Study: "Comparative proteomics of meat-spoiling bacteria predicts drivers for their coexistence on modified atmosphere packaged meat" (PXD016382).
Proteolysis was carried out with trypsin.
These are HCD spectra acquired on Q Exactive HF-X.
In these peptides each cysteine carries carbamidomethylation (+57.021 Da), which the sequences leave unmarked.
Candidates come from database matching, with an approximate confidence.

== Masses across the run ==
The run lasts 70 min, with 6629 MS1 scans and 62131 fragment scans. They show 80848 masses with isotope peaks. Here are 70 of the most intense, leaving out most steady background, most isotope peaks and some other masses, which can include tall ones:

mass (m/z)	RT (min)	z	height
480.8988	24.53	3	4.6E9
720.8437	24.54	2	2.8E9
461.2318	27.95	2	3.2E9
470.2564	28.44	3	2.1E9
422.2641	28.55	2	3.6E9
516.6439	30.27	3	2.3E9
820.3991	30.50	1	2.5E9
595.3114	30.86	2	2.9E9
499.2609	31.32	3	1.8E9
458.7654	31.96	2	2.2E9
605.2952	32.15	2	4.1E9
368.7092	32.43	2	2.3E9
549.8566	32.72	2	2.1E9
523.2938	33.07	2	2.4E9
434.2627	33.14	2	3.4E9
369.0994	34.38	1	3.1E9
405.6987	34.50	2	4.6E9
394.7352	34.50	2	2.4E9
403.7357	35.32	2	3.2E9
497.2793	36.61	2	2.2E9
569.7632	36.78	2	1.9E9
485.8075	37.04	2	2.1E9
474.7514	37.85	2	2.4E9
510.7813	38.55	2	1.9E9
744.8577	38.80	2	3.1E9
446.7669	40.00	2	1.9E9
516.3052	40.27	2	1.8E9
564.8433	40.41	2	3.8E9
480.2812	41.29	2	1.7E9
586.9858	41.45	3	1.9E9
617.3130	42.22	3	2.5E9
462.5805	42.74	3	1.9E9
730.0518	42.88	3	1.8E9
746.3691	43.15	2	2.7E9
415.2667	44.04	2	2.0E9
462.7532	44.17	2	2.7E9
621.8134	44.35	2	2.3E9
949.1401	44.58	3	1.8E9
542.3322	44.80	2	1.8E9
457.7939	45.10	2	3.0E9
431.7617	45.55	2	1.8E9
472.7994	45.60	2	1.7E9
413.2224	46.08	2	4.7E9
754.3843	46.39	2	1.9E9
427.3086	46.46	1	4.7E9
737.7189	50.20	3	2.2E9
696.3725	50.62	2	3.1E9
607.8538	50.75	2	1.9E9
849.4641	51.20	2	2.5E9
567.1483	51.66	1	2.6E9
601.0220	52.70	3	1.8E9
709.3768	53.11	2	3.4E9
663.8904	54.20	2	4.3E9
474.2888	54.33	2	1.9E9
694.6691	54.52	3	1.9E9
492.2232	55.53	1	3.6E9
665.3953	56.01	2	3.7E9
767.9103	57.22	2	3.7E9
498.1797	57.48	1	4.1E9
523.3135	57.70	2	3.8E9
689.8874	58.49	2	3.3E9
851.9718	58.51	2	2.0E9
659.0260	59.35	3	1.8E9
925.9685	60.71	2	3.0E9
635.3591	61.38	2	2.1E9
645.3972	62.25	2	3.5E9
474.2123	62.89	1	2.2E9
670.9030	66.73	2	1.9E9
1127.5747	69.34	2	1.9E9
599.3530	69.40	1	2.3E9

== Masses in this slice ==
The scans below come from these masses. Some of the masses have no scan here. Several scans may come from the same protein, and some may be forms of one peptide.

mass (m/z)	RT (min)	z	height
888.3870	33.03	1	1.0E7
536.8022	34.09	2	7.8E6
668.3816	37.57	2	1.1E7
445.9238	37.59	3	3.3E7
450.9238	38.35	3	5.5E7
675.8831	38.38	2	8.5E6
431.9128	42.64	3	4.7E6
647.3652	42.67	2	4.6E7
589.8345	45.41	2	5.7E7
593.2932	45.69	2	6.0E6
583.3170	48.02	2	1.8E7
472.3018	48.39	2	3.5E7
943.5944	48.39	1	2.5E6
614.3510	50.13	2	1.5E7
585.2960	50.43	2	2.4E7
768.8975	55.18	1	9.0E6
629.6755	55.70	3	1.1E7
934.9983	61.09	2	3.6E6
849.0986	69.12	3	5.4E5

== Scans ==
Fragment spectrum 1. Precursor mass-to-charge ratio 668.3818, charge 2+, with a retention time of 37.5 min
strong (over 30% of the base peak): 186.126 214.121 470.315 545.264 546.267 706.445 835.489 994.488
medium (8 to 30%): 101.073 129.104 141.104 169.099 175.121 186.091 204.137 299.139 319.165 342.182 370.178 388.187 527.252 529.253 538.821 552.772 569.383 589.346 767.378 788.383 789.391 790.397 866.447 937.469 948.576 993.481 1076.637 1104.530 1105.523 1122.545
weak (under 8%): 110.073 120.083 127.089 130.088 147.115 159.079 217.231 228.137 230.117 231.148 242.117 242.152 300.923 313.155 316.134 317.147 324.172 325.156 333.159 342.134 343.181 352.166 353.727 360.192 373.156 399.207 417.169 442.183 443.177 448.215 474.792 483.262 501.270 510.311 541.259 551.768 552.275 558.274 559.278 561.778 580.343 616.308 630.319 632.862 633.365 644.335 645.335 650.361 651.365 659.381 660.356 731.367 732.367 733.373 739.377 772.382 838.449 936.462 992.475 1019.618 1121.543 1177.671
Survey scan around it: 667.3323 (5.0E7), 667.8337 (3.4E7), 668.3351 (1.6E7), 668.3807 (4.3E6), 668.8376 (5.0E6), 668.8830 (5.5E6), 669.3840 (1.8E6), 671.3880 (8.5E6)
Candidates:
1. ASTGAIEHVPVVR | 99%
Protein: 23S rRNA (Guanosine(2251)-2'-O)-methyltransferase RlmB (rlmB, A0AAW9K8E5)
Explained peaks:
| m/z | ion |
|---|---|
| 110.073 | immonium H |
| 159.079 | b2 |
| 175.121 | y1 |
| 230.117 | int TGA |
| 242.117 | b3-H2O |
| 242.152 | int GAI |
| 299.139 | b4-H2O |
| 317.147 | b4 |
| 353.727 | y6^2+ |
| 360.192 | a5 |
| 370.178 | b5-H2O |
| 388.187 | b5 |
| 470.315 | y4 |
| 474.792 | y8^2+ |
| 483.262 | b6-H2O |
| 501.270 | b6 |
| 510.311 | y9^2+ |
| 538.821 | y10^2+ |
| 569.383 | y5 |
| 580.343 | y11-H2O^2+ |
| 589.346 | y11^2+ |
| 630.319 | b7 |
| 632.862 | y12^2+ |
| 633.365 | y12^2+ isotope |
| 659.381 | parent-H2O^2+ |
| 706.445 | y6 |
| 767.378 | b8 |
| 835.489 | y7 |
| 838.449 | a9 |
| 866.447 | b9 |
| 948.576 | y8 |
| 1019.618 | y9 |
| 1076.637 | y10 |

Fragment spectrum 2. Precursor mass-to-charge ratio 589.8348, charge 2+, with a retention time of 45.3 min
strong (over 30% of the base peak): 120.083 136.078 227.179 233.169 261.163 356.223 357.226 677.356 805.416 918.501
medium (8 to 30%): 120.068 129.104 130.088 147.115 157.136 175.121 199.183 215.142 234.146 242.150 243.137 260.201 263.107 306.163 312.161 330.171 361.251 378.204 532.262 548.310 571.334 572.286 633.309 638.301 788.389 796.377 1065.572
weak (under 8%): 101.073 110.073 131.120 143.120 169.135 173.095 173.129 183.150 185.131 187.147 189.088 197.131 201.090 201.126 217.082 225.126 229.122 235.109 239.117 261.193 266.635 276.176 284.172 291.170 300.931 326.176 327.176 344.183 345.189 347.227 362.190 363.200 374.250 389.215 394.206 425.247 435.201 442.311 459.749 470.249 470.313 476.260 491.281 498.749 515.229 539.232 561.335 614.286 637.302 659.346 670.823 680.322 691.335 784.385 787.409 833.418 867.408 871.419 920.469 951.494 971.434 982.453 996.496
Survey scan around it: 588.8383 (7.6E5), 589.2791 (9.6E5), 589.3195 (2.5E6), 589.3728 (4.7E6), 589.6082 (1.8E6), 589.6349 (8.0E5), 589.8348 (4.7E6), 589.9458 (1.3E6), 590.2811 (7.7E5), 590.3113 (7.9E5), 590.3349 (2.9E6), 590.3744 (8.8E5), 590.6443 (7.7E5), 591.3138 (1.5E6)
Candidates:
1. IFLQEGLSGSK | 99%
Protein: 23S rRNA (Guanosine(2251)-2'-O)-methyltransferase RlmB (rlmB, A0AAW9K8E5)
Explained peaks:
| m/z | ion |
|---|---|
| 101.073 | immonium Q |
| 120.083 | immonium F |
| 129.104 | y1-H2O |
| 130.088 | y1-NH3 |
| 147.115 | y1 |
| 173.129 | int LS-CO |
| 201.126 | int LS |
| 233.169 | a2 |
| 234.146 | y2 |
| 261.163 | b2 |
| 291.170 | y3 |
| 374.250 | b3 |
| 378.204 | y4 |
| 394.206 | y8-H2O^2+ |
| 548.310 | y6 |
| 659.346 | y7-H2O |
| 677.356 | y7 |
| 787.409 | y8-H2O |
| 788.389 | y8-NH3 |
| 805.416 | y8 |
| 918.501 | y9 |
| 1065.572 | y10 |

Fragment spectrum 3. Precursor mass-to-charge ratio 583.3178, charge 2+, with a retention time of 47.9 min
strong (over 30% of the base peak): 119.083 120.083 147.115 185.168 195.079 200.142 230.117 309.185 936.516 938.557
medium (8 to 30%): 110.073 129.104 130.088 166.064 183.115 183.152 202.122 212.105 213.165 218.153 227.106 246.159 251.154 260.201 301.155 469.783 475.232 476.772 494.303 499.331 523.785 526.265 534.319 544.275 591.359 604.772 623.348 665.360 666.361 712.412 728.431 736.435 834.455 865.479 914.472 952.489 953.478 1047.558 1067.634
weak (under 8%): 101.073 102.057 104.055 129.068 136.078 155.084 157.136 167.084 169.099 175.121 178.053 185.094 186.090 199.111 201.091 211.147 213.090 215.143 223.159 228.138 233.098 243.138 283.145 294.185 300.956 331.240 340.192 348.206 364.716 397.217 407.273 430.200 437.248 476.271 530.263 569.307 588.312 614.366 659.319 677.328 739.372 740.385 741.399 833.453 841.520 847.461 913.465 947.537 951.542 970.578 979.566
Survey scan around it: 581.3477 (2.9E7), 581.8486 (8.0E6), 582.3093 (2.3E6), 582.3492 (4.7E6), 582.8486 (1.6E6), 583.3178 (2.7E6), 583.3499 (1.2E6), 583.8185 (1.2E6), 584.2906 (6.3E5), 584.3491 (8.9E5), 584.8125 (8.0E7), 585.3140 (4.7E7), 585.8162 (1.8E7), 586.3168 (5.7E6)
Candidates:
1. TQAEIESFIK | 99%
Protein: Thioredoxin family protein (RAK27_15660, A0AAW9JU58)
Explained peaks:
| m/z | ion |
|---|---|
| 101.073 | immonium Q |
| 102.057 | immonium E |
| 120.083 | immonium F |
| 129.104 | y1-H2O |
| 130.088 | y1-NH3 |
| 147.115 | y1 |
| 202.122 | a2 |
| 212.105 | b2-H2O |
| 213.090 | b2-NH3 |
| 230.117 | b2 |
| 260.201 | y2 |
| 283.145 | b3-H2O |
| 301.155 | b3 |
| 407.273 | y3 |
| 430.200 | b4 |
| 494.303 | y4 |
| 523.785 | y9-H2O^2+ |
| 623.348 | y5 |
| 736.435 | y6 |
| 847.461 | y7-H2O |
| 865.479 | y7 |
| 936.516 | y8 |
| 1047.558 | y9-NH3 |

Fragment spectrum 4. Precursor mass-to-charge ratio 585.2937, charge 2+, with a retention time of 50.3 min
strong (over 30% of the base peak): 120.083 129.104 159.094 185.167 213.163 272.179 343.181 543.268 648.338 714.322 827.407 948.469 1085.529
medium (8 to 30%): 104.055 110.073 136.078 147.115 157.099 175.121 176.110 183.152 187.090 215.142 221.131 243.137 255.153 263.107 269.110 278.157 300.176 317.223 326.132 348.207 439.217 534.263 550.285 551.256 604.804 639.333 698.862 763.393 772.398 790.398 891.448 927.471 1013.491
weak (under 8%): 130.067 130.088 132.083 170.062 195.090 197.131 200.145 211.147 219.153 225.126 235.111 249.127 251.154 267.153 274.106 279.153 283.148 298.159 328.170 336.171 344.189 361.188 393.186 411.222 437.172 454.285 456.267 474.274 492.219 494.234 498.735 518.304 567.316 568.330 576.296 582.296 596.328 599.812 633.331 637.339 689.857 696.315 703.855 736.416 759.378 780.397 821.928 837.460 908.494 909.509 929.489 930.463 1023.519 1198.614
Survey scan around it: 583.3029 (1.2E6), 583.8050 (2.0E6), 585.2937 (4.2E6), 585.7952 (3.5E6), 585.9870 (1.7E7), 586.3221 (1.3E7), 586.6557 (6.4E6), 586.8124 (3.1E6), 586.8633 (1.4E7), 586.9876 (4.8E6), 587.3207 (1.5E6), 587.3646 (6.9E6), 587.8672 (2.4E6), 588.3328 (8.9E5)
Candidates:
1. GVWLYGTDMK | 99%
Protein: 23S rRNA (Guanosine(2251)-2'-O)-methyltransferase RlmB (rlmB, A0AAW9K8E5)
Explained peaks:
| m/z | ion |
|---|---|
| 104.055 | immonium M |
| 129.104 | a2 |
| 130.088 | y1-NH3 |
| 136.078 | immonium Y |
| 147.115 | y1 |
| 157.099 | b2 |
| 159.094 | immonium W |
| 274.106 | int GTD |
| 278.157 | y2 |
| 343.181 | b3 |
| 393.186 | y3 |
| 437.172 | int YGTD |
| 456.267 | b4 |
| 494.234 | y4 |
| 498.735 | y8-NH3^2+ |
| 551.256 | y5 |
| 696.315 | y6-H2O |
| 714.322 | y6 |
| 827.407 | y7 |
| 1013.491 | y8 |
Apparently also in the isolation window: LVFTPLHGTGQMLGER/3 at m/z 585.99, with y1 175.121, b2 213.163, y3 361.188, y4 474.274, y7 790.398, y8 891.448, y9 948.469, y10 1085.529, y11 1198.614

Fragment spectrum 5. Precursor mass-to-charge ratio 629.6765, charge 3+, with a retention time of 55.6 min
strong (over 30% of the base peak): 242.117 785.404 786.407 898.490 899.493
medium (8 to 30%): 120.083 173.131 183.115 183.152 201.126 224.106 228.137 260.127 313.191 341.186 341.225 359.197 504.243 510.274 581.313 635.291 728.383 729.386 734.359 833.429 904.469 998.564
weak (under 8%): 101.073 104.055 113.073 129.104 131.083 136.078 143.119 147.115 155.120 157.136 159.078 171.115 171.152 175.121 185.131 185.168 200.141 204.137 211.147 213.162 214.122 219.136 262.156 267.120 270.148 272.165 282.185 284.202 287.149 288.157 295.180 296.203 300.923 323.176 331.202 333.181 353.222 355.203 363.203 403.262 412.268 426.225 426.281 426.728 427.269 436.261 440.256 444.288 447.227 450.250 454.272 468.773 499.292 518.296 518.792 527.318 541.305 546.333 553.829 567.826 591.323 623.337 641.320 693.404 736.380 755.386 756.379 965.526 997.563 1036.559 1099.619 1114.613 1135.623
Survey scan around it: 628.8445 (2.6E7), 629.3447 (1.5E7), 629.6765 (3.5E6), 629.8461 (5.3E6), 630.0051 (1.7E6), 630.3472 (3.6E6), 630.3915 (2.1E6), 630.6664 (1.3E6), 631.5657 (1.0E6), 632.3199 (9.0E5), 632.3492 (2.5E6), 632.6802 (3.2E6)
Candidates:
1. QWDTKLPIAVVMGNEGK picked at isotope +1 | 85%
Protein: 23S rRNA (Guanosine(2251)-2'-O)-methyltransferase RlmB (rlmB, A0AAW9K8E5)
Explained peaks:
| m/z | ion |
|---|---|
| 101.073 | a1 |
| 104.055 | immonium M |
| 129.104 | y1-H2O |
| 147.115 | y1 |
| 204.137 | y2 |
| 333.181 | y3 |
| 426.225 | b7-H2O^2+ |
| 426.728 | b7-H2O^2+ isotope |
| 447.227 | y4 |
| 518.296 | b9-H2O^2+ |
| 567.826 | b10-H2O^2+ |
| 623.337 | parent-H2O^3+ |
| 635.291 | y6 |
| 734.359 | y7 |
| 755.386 | b6-NH3 |
| 833.429 | y8 |
| 904.469 | y9 |
| 965.526 | b8-NH3 |
| 1036.559 | b9-NH3 |
| 1114.613 | y11 |
| 1135.623 | b10-NH3 |

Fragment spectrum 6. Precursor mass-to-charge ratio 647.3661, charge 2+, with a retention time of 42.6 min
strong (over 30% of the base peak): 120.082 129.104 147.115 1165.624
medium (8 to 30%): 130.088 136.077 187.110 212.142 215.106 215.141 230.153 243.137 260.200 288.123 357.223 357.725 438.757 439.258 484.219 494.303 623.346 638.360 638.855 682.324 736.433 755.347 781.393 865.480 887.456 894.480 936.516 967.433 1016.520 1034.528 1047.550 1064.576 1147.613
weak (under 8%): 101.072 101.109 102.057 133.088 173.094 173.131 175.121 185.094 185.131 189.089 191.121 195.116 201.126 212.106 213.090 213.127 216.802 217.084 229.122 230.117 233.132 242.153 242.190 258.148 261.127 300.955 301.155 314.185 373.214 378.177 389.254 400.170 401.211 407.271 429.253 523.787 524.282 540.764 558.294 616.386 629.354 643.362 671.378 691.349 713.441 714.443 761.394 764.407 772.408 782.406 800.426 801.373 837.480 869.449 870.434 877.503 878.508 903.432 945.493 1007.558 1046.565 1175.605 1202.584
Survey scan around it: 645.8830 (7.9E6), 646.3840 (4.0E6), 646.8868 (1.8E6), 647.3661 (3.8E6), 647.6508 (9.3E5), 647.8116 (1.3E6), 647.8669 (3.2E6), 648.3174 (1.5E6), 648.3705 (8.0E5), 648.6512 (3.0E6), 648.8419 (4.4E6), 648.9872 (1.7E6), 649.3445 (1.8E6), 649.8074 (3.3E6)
Relative to scan 3, this peptide measures about 128.10 Da heavier. Recurring here: that scan's y1, y2, y3, y4, y5, y6, y7 and y8. Shifted by that mass: that scan's b3 to 429.253 (b4 here), b4 to 558.294 (b5 here).
Candidates:
1. KTQAEIESFIK | 99%
Protein: Thioredoxin family protein (RAK27_15660, A0AAW9JU58)
Explained peaks:
| m/z | ion |
|---|---|
| 101.072 | immonium Q |
| 101.109 | a1 |
| 102.057 | immonium E |
| 120.082 | immonium F |
| 129.104 | y1-H2O |
| 130.088 | y1-NH3 |
| 147.115 | y1 |
| 189.089 | int ES-CO |
| 212.106 | int TQ-H2O |
| 212.142 | b2-H2O |
| 213.127 | b2-NH3 |
| 215.141 | int EI-CO |
| 217.084 | int ES |
| 230.117 | int TQ |
| 230.153 | b2 |
| 242.190 | y2-H2O |
| 243.137 | int EI |
| 260.200 | y2 |
| 301.155 | int TQA |
| 407.271 | y3 |
| 429.253 | b4 |
| 494.303 | y4 |
| 523.787 | y9-H2O^2+ |
| 524.282 | y9-NH3^2+ |
| 558.294 | b5 |
| 623.346 | y5 |
| 638.360 | parent-H2O^2+ |
| 638.855 | parent-NH3^2+ |
| 671.378 | b6 |
| 736.433 | y6 |
| 800.426 | b7 |
| 865.480 | y7 |
| 869.449 | b8-H2O |
| 870.434 | b8-NH3 |
| 887.456 | b8 |
| 936.516 | y8 |
| 1016.520 | b9-H2O |
| 1034.528 | b9 |
| 1046.565 | y9-H2O |
| 1047.550 | y9-NH3 |
| 1064.576 | y9 |
| 1147.613 | b10 |
| 1165.624 | y10 |

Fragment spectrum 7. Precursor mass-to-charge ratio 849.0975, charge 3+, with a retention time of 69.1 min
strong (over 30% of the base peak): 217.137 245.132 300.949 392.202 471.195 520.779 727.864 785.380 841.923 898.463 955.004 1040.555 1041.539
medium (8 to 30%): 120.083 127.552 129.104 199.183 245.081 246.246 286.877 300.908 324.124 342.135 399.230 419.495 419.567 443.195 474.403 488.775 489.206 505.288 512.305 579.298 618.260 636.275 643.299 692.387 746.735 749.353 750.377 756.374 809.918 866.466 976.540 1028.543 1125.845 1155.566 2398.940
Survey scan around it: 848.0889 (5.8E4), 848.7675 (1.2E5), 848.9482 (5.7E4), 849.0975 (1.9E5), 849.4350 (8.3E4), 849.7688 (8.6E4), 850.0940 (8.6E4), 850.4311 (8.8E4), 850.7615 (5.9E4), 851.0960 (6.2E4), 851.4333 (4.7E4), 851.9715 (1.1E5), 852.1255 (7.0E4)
Candidates:
1. EDPFFIILDGLEDPHNLGSIM(ox)R picked at isotope +1 | 99%
Protein: 23S rRNA (Guanosine(2251)-2'-O)-methyltransferase RlmB (rlmB, A0AAW9K8E5)
Explained peaks:
| m/z | ion |
|---|---|
| 120.083 | immonium F |
| 217.137 | int PF-CO |
| 245.081 | b2 |
| 245.132 | int PF |
| 324.124 | b3-H2O |
| 342.135 | b3 |
| 392.202 | int PFF |
| 399.230 | int ILDG |
| 471.195 | b4-H2O |
| 488.775 | y9-CH4SO^2+ |
| 489.206 | b4 |
| 505.288 | int PFFI |
| 520.779 | y9^2+ |
| 579.298 | y5 |
| 618.260 | b5-H2O |
| 636.275 | b5 |
| 692.387 | y6 |
| 727.864 | y13^2+ |
| 749.353 | b6 |
| 785.380 | y14^2+ |
| 809.918 | y15-CH4SO^2+ |
| 841.923 | y15^2+ |
| 866.466 | y16-CH4SO^2+ |
| 898.463 | y16^2+ |
| 955.004 | y17^2+ |
| 976.540 | y9-CH4SO |
| 1028.543 | y18^2+ |
| 1040.555 | y9 |
| 1155.566 | y10 |

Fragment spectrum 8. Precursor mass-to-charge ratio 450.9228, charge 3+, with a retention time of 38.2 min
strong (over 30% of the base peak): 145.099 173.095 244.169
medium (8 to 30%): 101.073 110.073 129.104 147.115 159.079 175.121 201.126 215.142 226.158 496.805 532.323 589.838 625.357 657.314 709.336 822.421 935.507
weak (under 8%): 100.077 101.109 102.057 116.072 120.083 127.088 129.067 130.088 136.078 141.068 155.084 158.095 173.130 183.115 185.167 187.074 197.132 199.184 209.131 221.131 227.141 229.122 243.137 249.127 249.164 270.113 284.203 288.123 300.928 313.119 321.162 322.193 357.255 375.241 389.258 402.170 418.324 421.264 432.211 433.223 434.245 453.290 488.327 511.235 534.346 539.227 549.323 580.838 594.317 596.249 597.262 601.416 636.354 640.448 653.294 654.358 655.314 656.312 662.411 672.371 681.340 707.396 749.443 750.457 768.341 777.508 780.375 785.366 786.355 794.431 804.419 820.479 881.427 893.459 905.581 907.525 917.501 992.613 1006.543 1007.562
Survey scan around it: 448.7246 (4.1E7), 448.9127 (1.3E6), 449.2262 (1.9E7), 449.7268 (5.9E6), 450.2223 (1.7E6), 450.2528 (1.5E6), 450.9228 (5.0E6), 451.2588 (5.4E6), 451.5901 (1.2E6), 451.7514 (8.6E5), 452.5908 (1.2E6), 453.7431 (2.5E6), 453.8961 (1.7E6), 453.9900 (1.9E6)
Candidates:
1. TADASGAHGIIIPK | 99%
Protein: 23S rRNA (Guanosine(2251)-2'-O)-methyltransferase RlmB (rlmB, A0AAW9K8E5)
Explained peaks:
| m/z | ion |
|---|---|
| 101.073 | int GA-CO |
| 101.109 | immonium K |
| 110.073 | immonium H |
| 129.067 | int GA |
| 129.104 | y1-H2O |
| 130.088 | y1-NH3 |
| 141.068 | int AS-H2O |
| 145.099 | a2 |
| 147.115 | y1 |
| 155.084 | b2-H2O |
| 159.079 | int AS |
| 173.095 | b2 |
| 187.074 | int AD |
| 226.158 | y2-H2O |
| 227.141 | y2-NH3 |
| 244.169 | y2 |
| 270.113 | b3-H2O |
| 284.203 | int GII |
| 288.123 | b3 |
| 357.255 | y3 |
| 389.258 | y7^2+ |
| 421.264 | int HGII |
| 432.211 | b10-H2O^2+ |
| 453.290 | y9^2+ |
| 496.805 | y10^2+ |
| 532.323 | y11^2+ |
| 580.838 | y12-H2O^2+ |
| 589.838 | y12^2+ |
| 625.357 | y13^2+ |
| 640.448 | y6 |
| 768.341 | b9 |
| 777.508 | y7 |
| 881.427 | b10 |

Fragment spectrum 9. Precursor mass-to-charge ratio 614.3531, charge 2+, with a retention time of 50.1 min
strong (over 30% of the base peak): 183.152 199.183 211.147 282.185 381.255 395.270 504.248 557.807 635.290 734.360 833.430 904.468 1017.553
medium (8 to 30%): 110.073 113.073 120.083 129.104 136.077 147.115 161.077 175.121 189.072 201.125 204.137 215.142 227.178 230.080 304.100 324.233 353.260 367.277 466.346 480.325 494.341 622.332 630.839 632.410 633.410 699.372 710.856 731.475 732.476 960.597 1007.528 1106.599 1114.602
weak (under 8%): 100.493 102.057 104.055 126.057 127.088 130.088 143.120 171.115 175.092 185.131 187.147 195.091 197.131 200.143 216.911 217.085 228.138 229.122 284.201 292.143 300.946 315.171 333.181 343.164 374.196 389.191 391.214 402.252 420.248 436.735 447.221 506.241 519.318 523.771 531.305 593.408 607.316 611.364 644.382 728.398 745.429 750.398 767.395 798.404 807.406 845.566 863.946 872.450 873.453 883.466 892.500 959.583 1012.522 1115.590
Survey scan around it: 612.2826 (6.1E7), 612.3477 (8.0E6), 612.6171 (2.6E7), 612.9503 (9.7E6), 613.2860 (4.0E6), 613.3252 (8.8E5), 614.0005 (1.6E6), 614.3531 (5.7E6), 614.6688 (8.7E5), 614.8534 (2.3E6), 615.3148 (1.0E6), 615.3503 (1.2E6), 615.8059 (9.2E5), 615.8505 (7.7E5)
Candidates:
1. LPIAVVMGNEGK | 99%
Protein: 23S rRNA (Guanosine(2251)-2'-O)-methyltransferase RlmB (rlmB, A0AAW9K8E5)
Explained peaks:
| m/z | ion |
|---|---|
| 102.057 | immonium E |
| 104.055 | immonium M |
| 129.104 | y1-H2O |
| 130.088 | y1-NH3 |
| 143.120 | int AV-CO |
| 147.115 | y1 |
| 161.077 | int MG-CO |
| 171.115 | int AV |
| 183.152 | a2 |
| 185.131 | int IA |
| 189.072 | int MG |
| 204.137 | y2 |
| 211.147 | b2 |
| 282.185 | int PIA |
| 284.201 | int IAV |
| 315.171 | y3-H2O |
| 324.233 | b3 |
| 333.181 | y3 |
| 367.277 | a4 |
| 381.255 | int PIAV |
| 395.270 | b4 |
| 447.221 | y4 |
| 466.346 | a5 |
| 480.325 | int PIAVV |
| 494.341 | b5 |
| 504.248 | y5 |
| 557.807 | y11^2+ |
| 593.408 | b6 |
| 611.364 | int PIAVVM |
| 635.290 | y6 |
| 734.360 | y7 |
| 833.430 | y8 |
| 904.468 | y9 |
| 1007.528 | b10-NH3 |
| 1017.553 | y10 |
| 1114.602 | y11 |

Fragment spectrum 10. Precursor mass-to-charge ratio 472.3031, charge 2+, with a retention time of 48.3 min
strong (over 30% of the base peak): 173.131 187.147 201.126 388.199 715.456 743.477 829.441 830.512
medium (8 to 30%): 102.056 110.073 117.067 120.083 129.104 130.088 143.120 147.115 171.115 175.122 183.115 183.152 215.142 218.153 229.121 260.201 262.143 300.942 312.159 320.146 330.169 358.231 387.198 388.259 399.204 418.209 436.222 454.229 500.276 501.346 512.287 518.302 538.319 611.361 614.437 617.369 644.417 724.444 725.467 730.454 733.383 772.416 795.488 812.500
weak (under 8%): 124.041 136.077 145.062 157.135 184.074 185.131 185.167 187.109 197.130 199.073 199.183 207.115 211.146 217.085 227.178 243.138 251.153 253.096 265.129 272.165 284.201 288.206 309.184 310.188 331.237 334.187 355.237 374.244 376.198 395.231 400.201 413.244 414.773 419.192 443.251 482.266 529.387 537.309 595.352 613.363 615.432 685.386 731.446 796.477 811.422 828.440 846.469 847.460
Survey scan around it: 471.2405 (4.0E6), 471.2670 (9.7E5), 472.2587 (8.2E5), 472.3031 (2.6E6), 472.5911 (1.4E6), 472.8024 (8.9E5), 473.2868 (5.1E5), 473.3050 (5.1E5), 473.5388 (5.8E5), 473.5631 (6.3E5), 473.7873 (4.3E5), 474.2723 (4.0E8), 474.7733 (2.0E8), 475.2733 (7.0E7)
Candidates:
1. ISEILGLAK | 99%
Protein: 23S rRNA (Guanosine(2251)-2'-O)-methyltransferase RlmB (rlmB, A0AAW9K8E5)
Explained peaks:
| m/z | ion |
|---|---|
| 102.056 | immonium E |
| 129.104 | y1-H2O |
| 130.088 | y1-NH3 |
| 147.115 | y1 |
| 173.131 | a2 |
| 183.115 | b2-H2O |
| 201.126 | b2 |
| 218.153 | y2 |
| 284.201 | int ILG |
| 312.159 | b3-H2O |
| 330.169 | b3 |
| 331.237 | y3 |
| 355.237 | int LGLA |
| 388.259 | y4 |
| 413.244 | int EILG |
| 443.251 | b4 |
| 501.346 | y5 |
| 595.352 | b6-H2O |
| 613.363 | b6 |
| 614.437 | y6 |
| 725.467 | y7-H2O |
| 743.477 | y7 |
| 812.500 | y8-H2O |
| 830.512 | y8 |
Apparently also in the isolation window: GSGM(ox)SALALVLHDK/3 at m/z 472.26, with b2 145.062, y2 262.143, y3 399.204, y4 512.287, y5 611.361, y6 724.444

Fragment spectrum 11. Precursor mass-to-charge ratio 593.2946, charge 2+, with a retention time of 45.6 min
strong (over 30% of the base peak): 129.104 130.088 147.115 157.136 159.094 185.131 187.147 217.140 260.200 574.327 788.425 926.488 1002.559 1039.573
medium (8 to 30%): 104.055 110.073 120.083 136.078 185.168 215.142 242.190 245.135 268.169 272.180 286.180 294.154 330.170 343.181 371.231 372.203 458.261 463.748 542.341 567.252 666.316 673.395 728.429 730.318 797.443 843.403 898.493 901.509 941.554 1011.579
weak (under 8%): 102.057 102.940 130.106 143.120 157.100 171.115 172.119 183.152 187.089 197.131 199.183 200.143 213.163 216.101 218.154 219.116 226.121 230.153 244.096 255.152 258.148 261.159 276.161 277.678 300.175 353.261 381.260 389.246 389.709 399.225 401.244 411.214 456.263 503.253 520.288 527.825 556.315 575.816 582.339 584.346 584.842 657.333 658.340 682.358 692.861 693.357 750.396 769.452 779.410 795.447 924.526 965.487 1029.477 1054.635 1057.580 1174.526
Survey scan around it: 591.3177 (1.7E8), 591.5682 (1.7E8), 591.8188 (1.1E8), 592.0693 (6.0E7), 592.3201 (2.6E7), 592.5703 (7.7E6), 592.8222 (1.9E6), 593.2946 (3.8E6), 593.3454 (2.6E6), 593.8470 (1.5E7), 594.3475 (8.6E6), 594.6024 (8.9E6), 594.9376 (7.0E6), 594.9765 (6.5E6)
Compared with scan 4, the neutral mass is about 16.00 Da heavier. Shared peaks include scan 4's b2, b3, b4 and y1. Moved by the same mass: scan 4's y2 to 294.154, y5 to 567.252, y6 to 730.318, y7 to 843.403, y8 to 1029.477.
Candidates:
1. GVWLYGTDM(ox)K | 99%
Protein: 23S rRNA (Guanosine(2251)-2'-O)-methyltransferase RlmB (rlmB, A0AAW9K8E5)
Explained peaks:
| m/z | ion |
|---|---|
| 104.055 | immonium M |
| 129.104 | a2 |
| 130.088 | y1-NH3 |
| 130.106 | a2 isotope |
| 136.078 | immonium Y |
| 147.115 | y1 |
| 157.100 | b2 |
| 159.094 | immonium W |
| 230.153 | y2-CH4SO |
| 294.154 | y2 |
| 343.181 | b3 |
| 456.263 | b4 |
| 503.253 | y5-CH4SO |
| 567.252 | y5 |
| 658.340 | b6-H2O |
| 666.316 | y6-CH4SO |
| 730.318 | y6 |
| 843.403 | y7 |
| 965.487 | y8-CH4SO |
| 1029.477 | y8 |

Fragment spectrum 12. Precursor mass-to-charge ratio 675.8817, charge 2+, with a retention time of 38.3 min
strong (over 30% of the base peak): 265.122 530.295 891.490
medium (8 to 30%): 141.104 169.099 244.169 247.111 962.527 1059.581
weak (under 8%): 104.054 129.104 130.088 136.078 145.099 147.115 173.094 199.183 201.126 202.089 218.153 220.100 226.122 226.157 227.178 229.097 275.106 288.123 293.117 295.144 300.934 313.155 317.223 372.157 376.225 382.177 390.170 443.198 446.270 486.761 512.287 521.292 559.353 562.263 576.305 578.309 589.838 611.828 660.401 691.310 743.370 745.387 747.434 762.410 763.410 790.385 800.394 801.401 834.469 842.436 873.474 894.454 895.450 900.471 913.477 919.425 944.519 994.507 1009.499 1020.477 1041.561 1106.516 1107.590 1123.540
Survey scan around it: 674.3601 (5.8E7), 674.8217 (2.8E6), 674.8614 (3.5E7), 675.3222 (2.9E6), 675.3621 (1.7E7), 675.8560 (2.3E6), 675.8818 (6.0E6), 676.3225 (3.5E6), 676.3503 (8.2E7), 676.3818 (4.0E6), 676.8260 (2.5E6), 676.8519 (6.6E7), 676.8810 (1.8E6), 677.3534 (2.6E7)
Same neutral mass as scan 8, at another charge and at about the same time. Shared peaks include that scan's b2, b3, y1, y2 and y12^2+.
Candidates:
1. TADASGAHGIIIPK | 90%
Protein: 23S rRNA (Guanosine(2251)-2'-O)-methyltransferase RlmB (rlmB, A0AAW9K8E5)
Explained peaks:
| m/z | ion |
|---|---|
| 129.104 | y1-H2O |
| 130.088 | y1-NH3 |
| 145.099 | a2 |
| 147.115 | y1 |
| 173.094 | b2 |
| 226.157 | y2-H2O |
| 244.169 | y2 |
| 288.123 | b3 |
| 589.838 | y12^2+ |
| 994.507 | b11 |
| 1107.590 | b12 |
Apparently also in the isolation window: EYPAGSSTLEVAK/2 at m/z 676.35, with y2 218.153, b2 293.117, y3 317.223, b3 390.170, y4 446.270, y5 559.353, y6 660.401, y7 747.434, y8 834.469, y9 891.490, y10 962.527, y11 1059.581

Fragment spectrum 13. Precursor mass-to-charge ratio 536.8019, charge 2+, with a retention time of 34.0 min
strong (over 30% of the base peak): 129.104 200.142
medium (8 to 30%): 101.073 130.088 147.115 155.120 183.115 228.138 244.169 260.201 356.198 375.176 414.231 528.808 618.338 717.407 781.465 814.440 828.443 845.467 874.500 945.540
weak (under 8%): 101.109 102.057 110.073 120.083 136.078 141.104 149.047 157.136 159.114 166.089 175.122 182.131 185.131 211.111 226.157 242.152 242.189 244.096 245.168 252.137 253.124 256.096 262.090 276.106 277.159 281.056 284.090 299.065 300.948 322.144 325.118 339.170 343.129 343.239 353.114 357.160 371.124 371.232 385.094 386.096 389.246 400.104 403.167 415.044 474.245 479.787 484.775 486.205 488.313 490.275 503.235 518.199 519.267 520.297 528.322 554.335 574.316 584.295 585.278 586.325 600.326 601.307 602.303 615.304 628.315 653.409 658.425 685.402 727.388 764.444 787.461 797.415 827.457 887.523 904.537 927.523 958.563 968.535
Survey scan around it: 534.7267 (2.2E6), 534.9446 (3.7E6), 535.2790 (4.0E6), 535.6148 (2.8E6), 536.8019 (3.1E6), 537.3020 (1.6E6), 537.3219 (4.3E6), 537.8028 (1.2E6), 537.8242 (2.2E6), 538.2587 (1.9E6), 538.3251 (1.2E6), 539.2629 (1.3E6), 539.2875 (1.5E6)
Candidates:
1. NIQVQM(ox)VPK | 99%
Protein: 23S rRNA (Guanosine(2251)-2'-O)-methyltransferase RlmB (rlmB, A0AAW9K8E5)
Explained peaks:
| m/z | ion |
|---|---|
| 101.073 | immonium Q |
| 101.109 | immonium K |
| 129.104 | y1-H2O |
| 130.088 | y1-NH3 |
| 147.115 | y1 |
| 200.142 | a2 |
| 211.111 | b2-NH3 |
| 226.157 | y2-H2O |
| 228.138 | b2 |
| 244.169 | y2 |
| 339.170 | b3-NH3 |
| 343.239 | y3 |
| 356.198 | b3 |
| 375.176 | int VQM(ox) |
| 474.245 | int VQM(ox)V |
| 490.275 | y4 |
| 503.235 | int QVQM(ox) |
| 554.335 | y5-CH4SO |
| 601.307 | y5-NH3 |
| 618.338 | y5 |
| 653.409 | y6-CH4SO |
| 717.407 | y6 |
| 781.465 | y7-CH4SO |
| 828.443 | y7-NH3 |
| 845.467 | y7 |

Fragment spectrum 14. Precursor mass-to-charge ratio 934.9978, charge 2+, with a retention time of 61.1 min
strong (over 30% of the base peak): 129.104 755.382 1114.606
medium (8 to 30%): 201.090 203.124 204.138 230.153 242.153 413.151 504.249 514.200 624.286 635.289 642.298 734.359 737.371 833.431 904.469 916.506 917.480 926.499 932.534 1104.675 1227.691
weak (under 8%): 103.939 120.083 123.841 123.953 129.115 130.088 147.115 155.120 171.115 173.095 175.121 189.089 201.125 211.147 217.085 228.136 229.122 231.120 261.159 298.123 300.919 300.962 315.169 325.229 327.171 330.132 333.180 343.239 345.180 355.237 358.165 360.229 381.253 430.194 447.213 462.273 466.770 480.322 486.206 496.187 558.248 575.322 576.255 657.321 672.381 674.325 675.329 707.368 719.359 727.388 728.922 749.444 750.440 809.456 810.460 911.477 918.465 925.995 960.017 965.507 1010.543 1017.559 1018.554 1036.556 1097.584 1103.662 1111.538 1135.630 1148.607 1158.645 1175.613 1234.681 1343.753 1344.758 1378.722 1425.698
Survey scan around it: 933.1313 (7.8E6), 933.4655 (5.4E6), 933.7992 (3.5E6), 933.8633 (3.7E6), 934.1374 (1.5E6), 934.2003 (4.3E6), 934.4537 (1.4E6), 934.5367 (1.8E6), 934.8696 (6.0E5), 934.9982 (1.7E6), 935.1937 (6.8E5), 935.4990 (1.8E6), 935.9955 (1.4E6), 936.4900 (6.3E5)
Relative to scan 9, the neutral mass is about 641.29 Da heavier. Recurring here: scan 9's y3, y5, y6, y7, y8, y9, y10 and y11. Moved by the same mass: scan 9's b3 to 965.507 (b8 here), b4 to 1036.556 (b9 here), b5 to 1135.630 (b10 here), b6 to 1234.681 (b11 here).
Candidates:
1. (pyro)-QWDTKLPIAVVMGNEGK | 99%
Protein: 23S rRNA (Guanosine(2251)-2'-O)-methyltransferase RlmB (rlmB, A0AAW9K8E5)
Explained peaks:
| m/z | ion |
|---|---|
| 129.104 | y1-H2O |
| 130.088 | y1-NH3 |
| 147.115 | y1 |
| 171.115 | int AV |
| 189.089 | int DT-CO |
| 203.124 | int VM-CO |
| 204.138 | y2 |
| 211.147 | int LP |
| 217.085 | int DT |
| 230.153 | int TK |
| 231.120 | int VM |
| 298.123 | b2 |
| 315.169 | y3-H2O |
| 325.229 | int TKL-H2O |
| 327.171 | int DTK-H2O |
| 333.180 | y3 |
| 343.239 | int TKL |
| 345.180 | int DTK |
| 381.253 | int PIAV |
| 413.151 | b3 |
| 430.194 | y4-NH3 |
| 480.322 | int PIAVV |
| 486.206 | a4 |
| 496.187 | b4-H2O |
| 504.249 | y5 |
| 514.200 | b4 |
| 624.286 | b5-H2O |
| 635.289 | y6 |
| 642.298 | b5 |
| 727.388 | a6 |
| 728.922 | y14^2+ |
| 734.359 | y7 |
| 737.371 | b6-H2O |
| 755.382 | b6 |
| 833.431 | y8 |
| 904.469 | y9 |
| 925.995 | parent-H2O^2+ |
| 926.499 | parent-H2O^2+ isotope |
| 965.507 | b8 |
| 1017.559 | y10 |
| 1018.554 | b9-H2O |
| 1036.556 | b9 |
| 1097.584 | y11-NH3 |
| 1114.606 | y11 |
| 1135.630 | b10 |
| 1227.691 | y12 |
| 1234.681 | b11 |

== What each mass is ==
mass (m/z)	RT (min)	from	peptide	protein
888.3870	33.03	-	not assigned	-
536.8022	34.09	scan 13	NIQVQM(ox)VPK	rlmB
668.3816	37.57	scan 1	ASTGAIEHVPVVR	rlmB
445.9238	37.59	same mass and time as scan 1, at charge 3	ASTGAIEHVPVVR	rlmB
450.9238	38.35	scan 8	TADASGAHGIIIPK	rlmB
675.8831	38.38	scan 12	TADASGAHGIIIPK	rlmB
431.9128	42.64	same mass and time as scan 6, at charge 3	KTQAEIESFIK	Thioredoxin family protein (A0AAW9JU58)
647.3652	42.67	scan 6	KTQAEIESFIK	Thioredoxin family protein (A0AAW9JU58)
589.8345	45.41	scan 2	IFLQEGLSGSK	rlmB
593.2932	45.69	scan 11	GVWLYGTDM(ox)K	rlmB
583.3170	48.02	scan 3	TQAEIESFIK	Thioredoxin family protein (A0AAW9JU58)
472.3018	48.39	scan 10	ISEILGLAK	rlmB
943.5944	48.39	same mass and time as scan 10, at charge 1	ISEILGLAK	rlmB
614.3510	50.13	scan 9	LPIAVVMGNEGK	rlmB
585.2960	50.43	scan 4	GVWLYGTDMK	rlmB
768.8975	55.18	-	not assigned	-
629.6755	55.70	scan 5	QWDTKLPIAVVMGNEGK picked at isotope +1	rlmB
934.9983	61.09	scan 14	(pyro)-QWDTKLPIAVVMGNEGK	rlmB
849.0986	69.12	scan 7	EDPFFIILDGLEDPHNLGSIM(ox)R picked at isotope +1	rlmB

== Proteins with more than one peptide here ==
- Scans 1, 2, 4, 5, 7, 8, 9, 10, 11, 12, 13 and 14: 9 peptides of 23S rRNA (Guanosine(2251)-2'-O)-methyltransferase RlmB (rlmB, A0AAW9K8E5). These scans cover residues 32-51, 54-62, 101-136, 149-161, 176-185 and 191-207 of its 252 residues.
- Scans 3 and 6: 2 peptides of Thioredoxin family protein (RAK27_15660, A0AAW9JU58). These scans cover residues 91-101 of its 104 residues.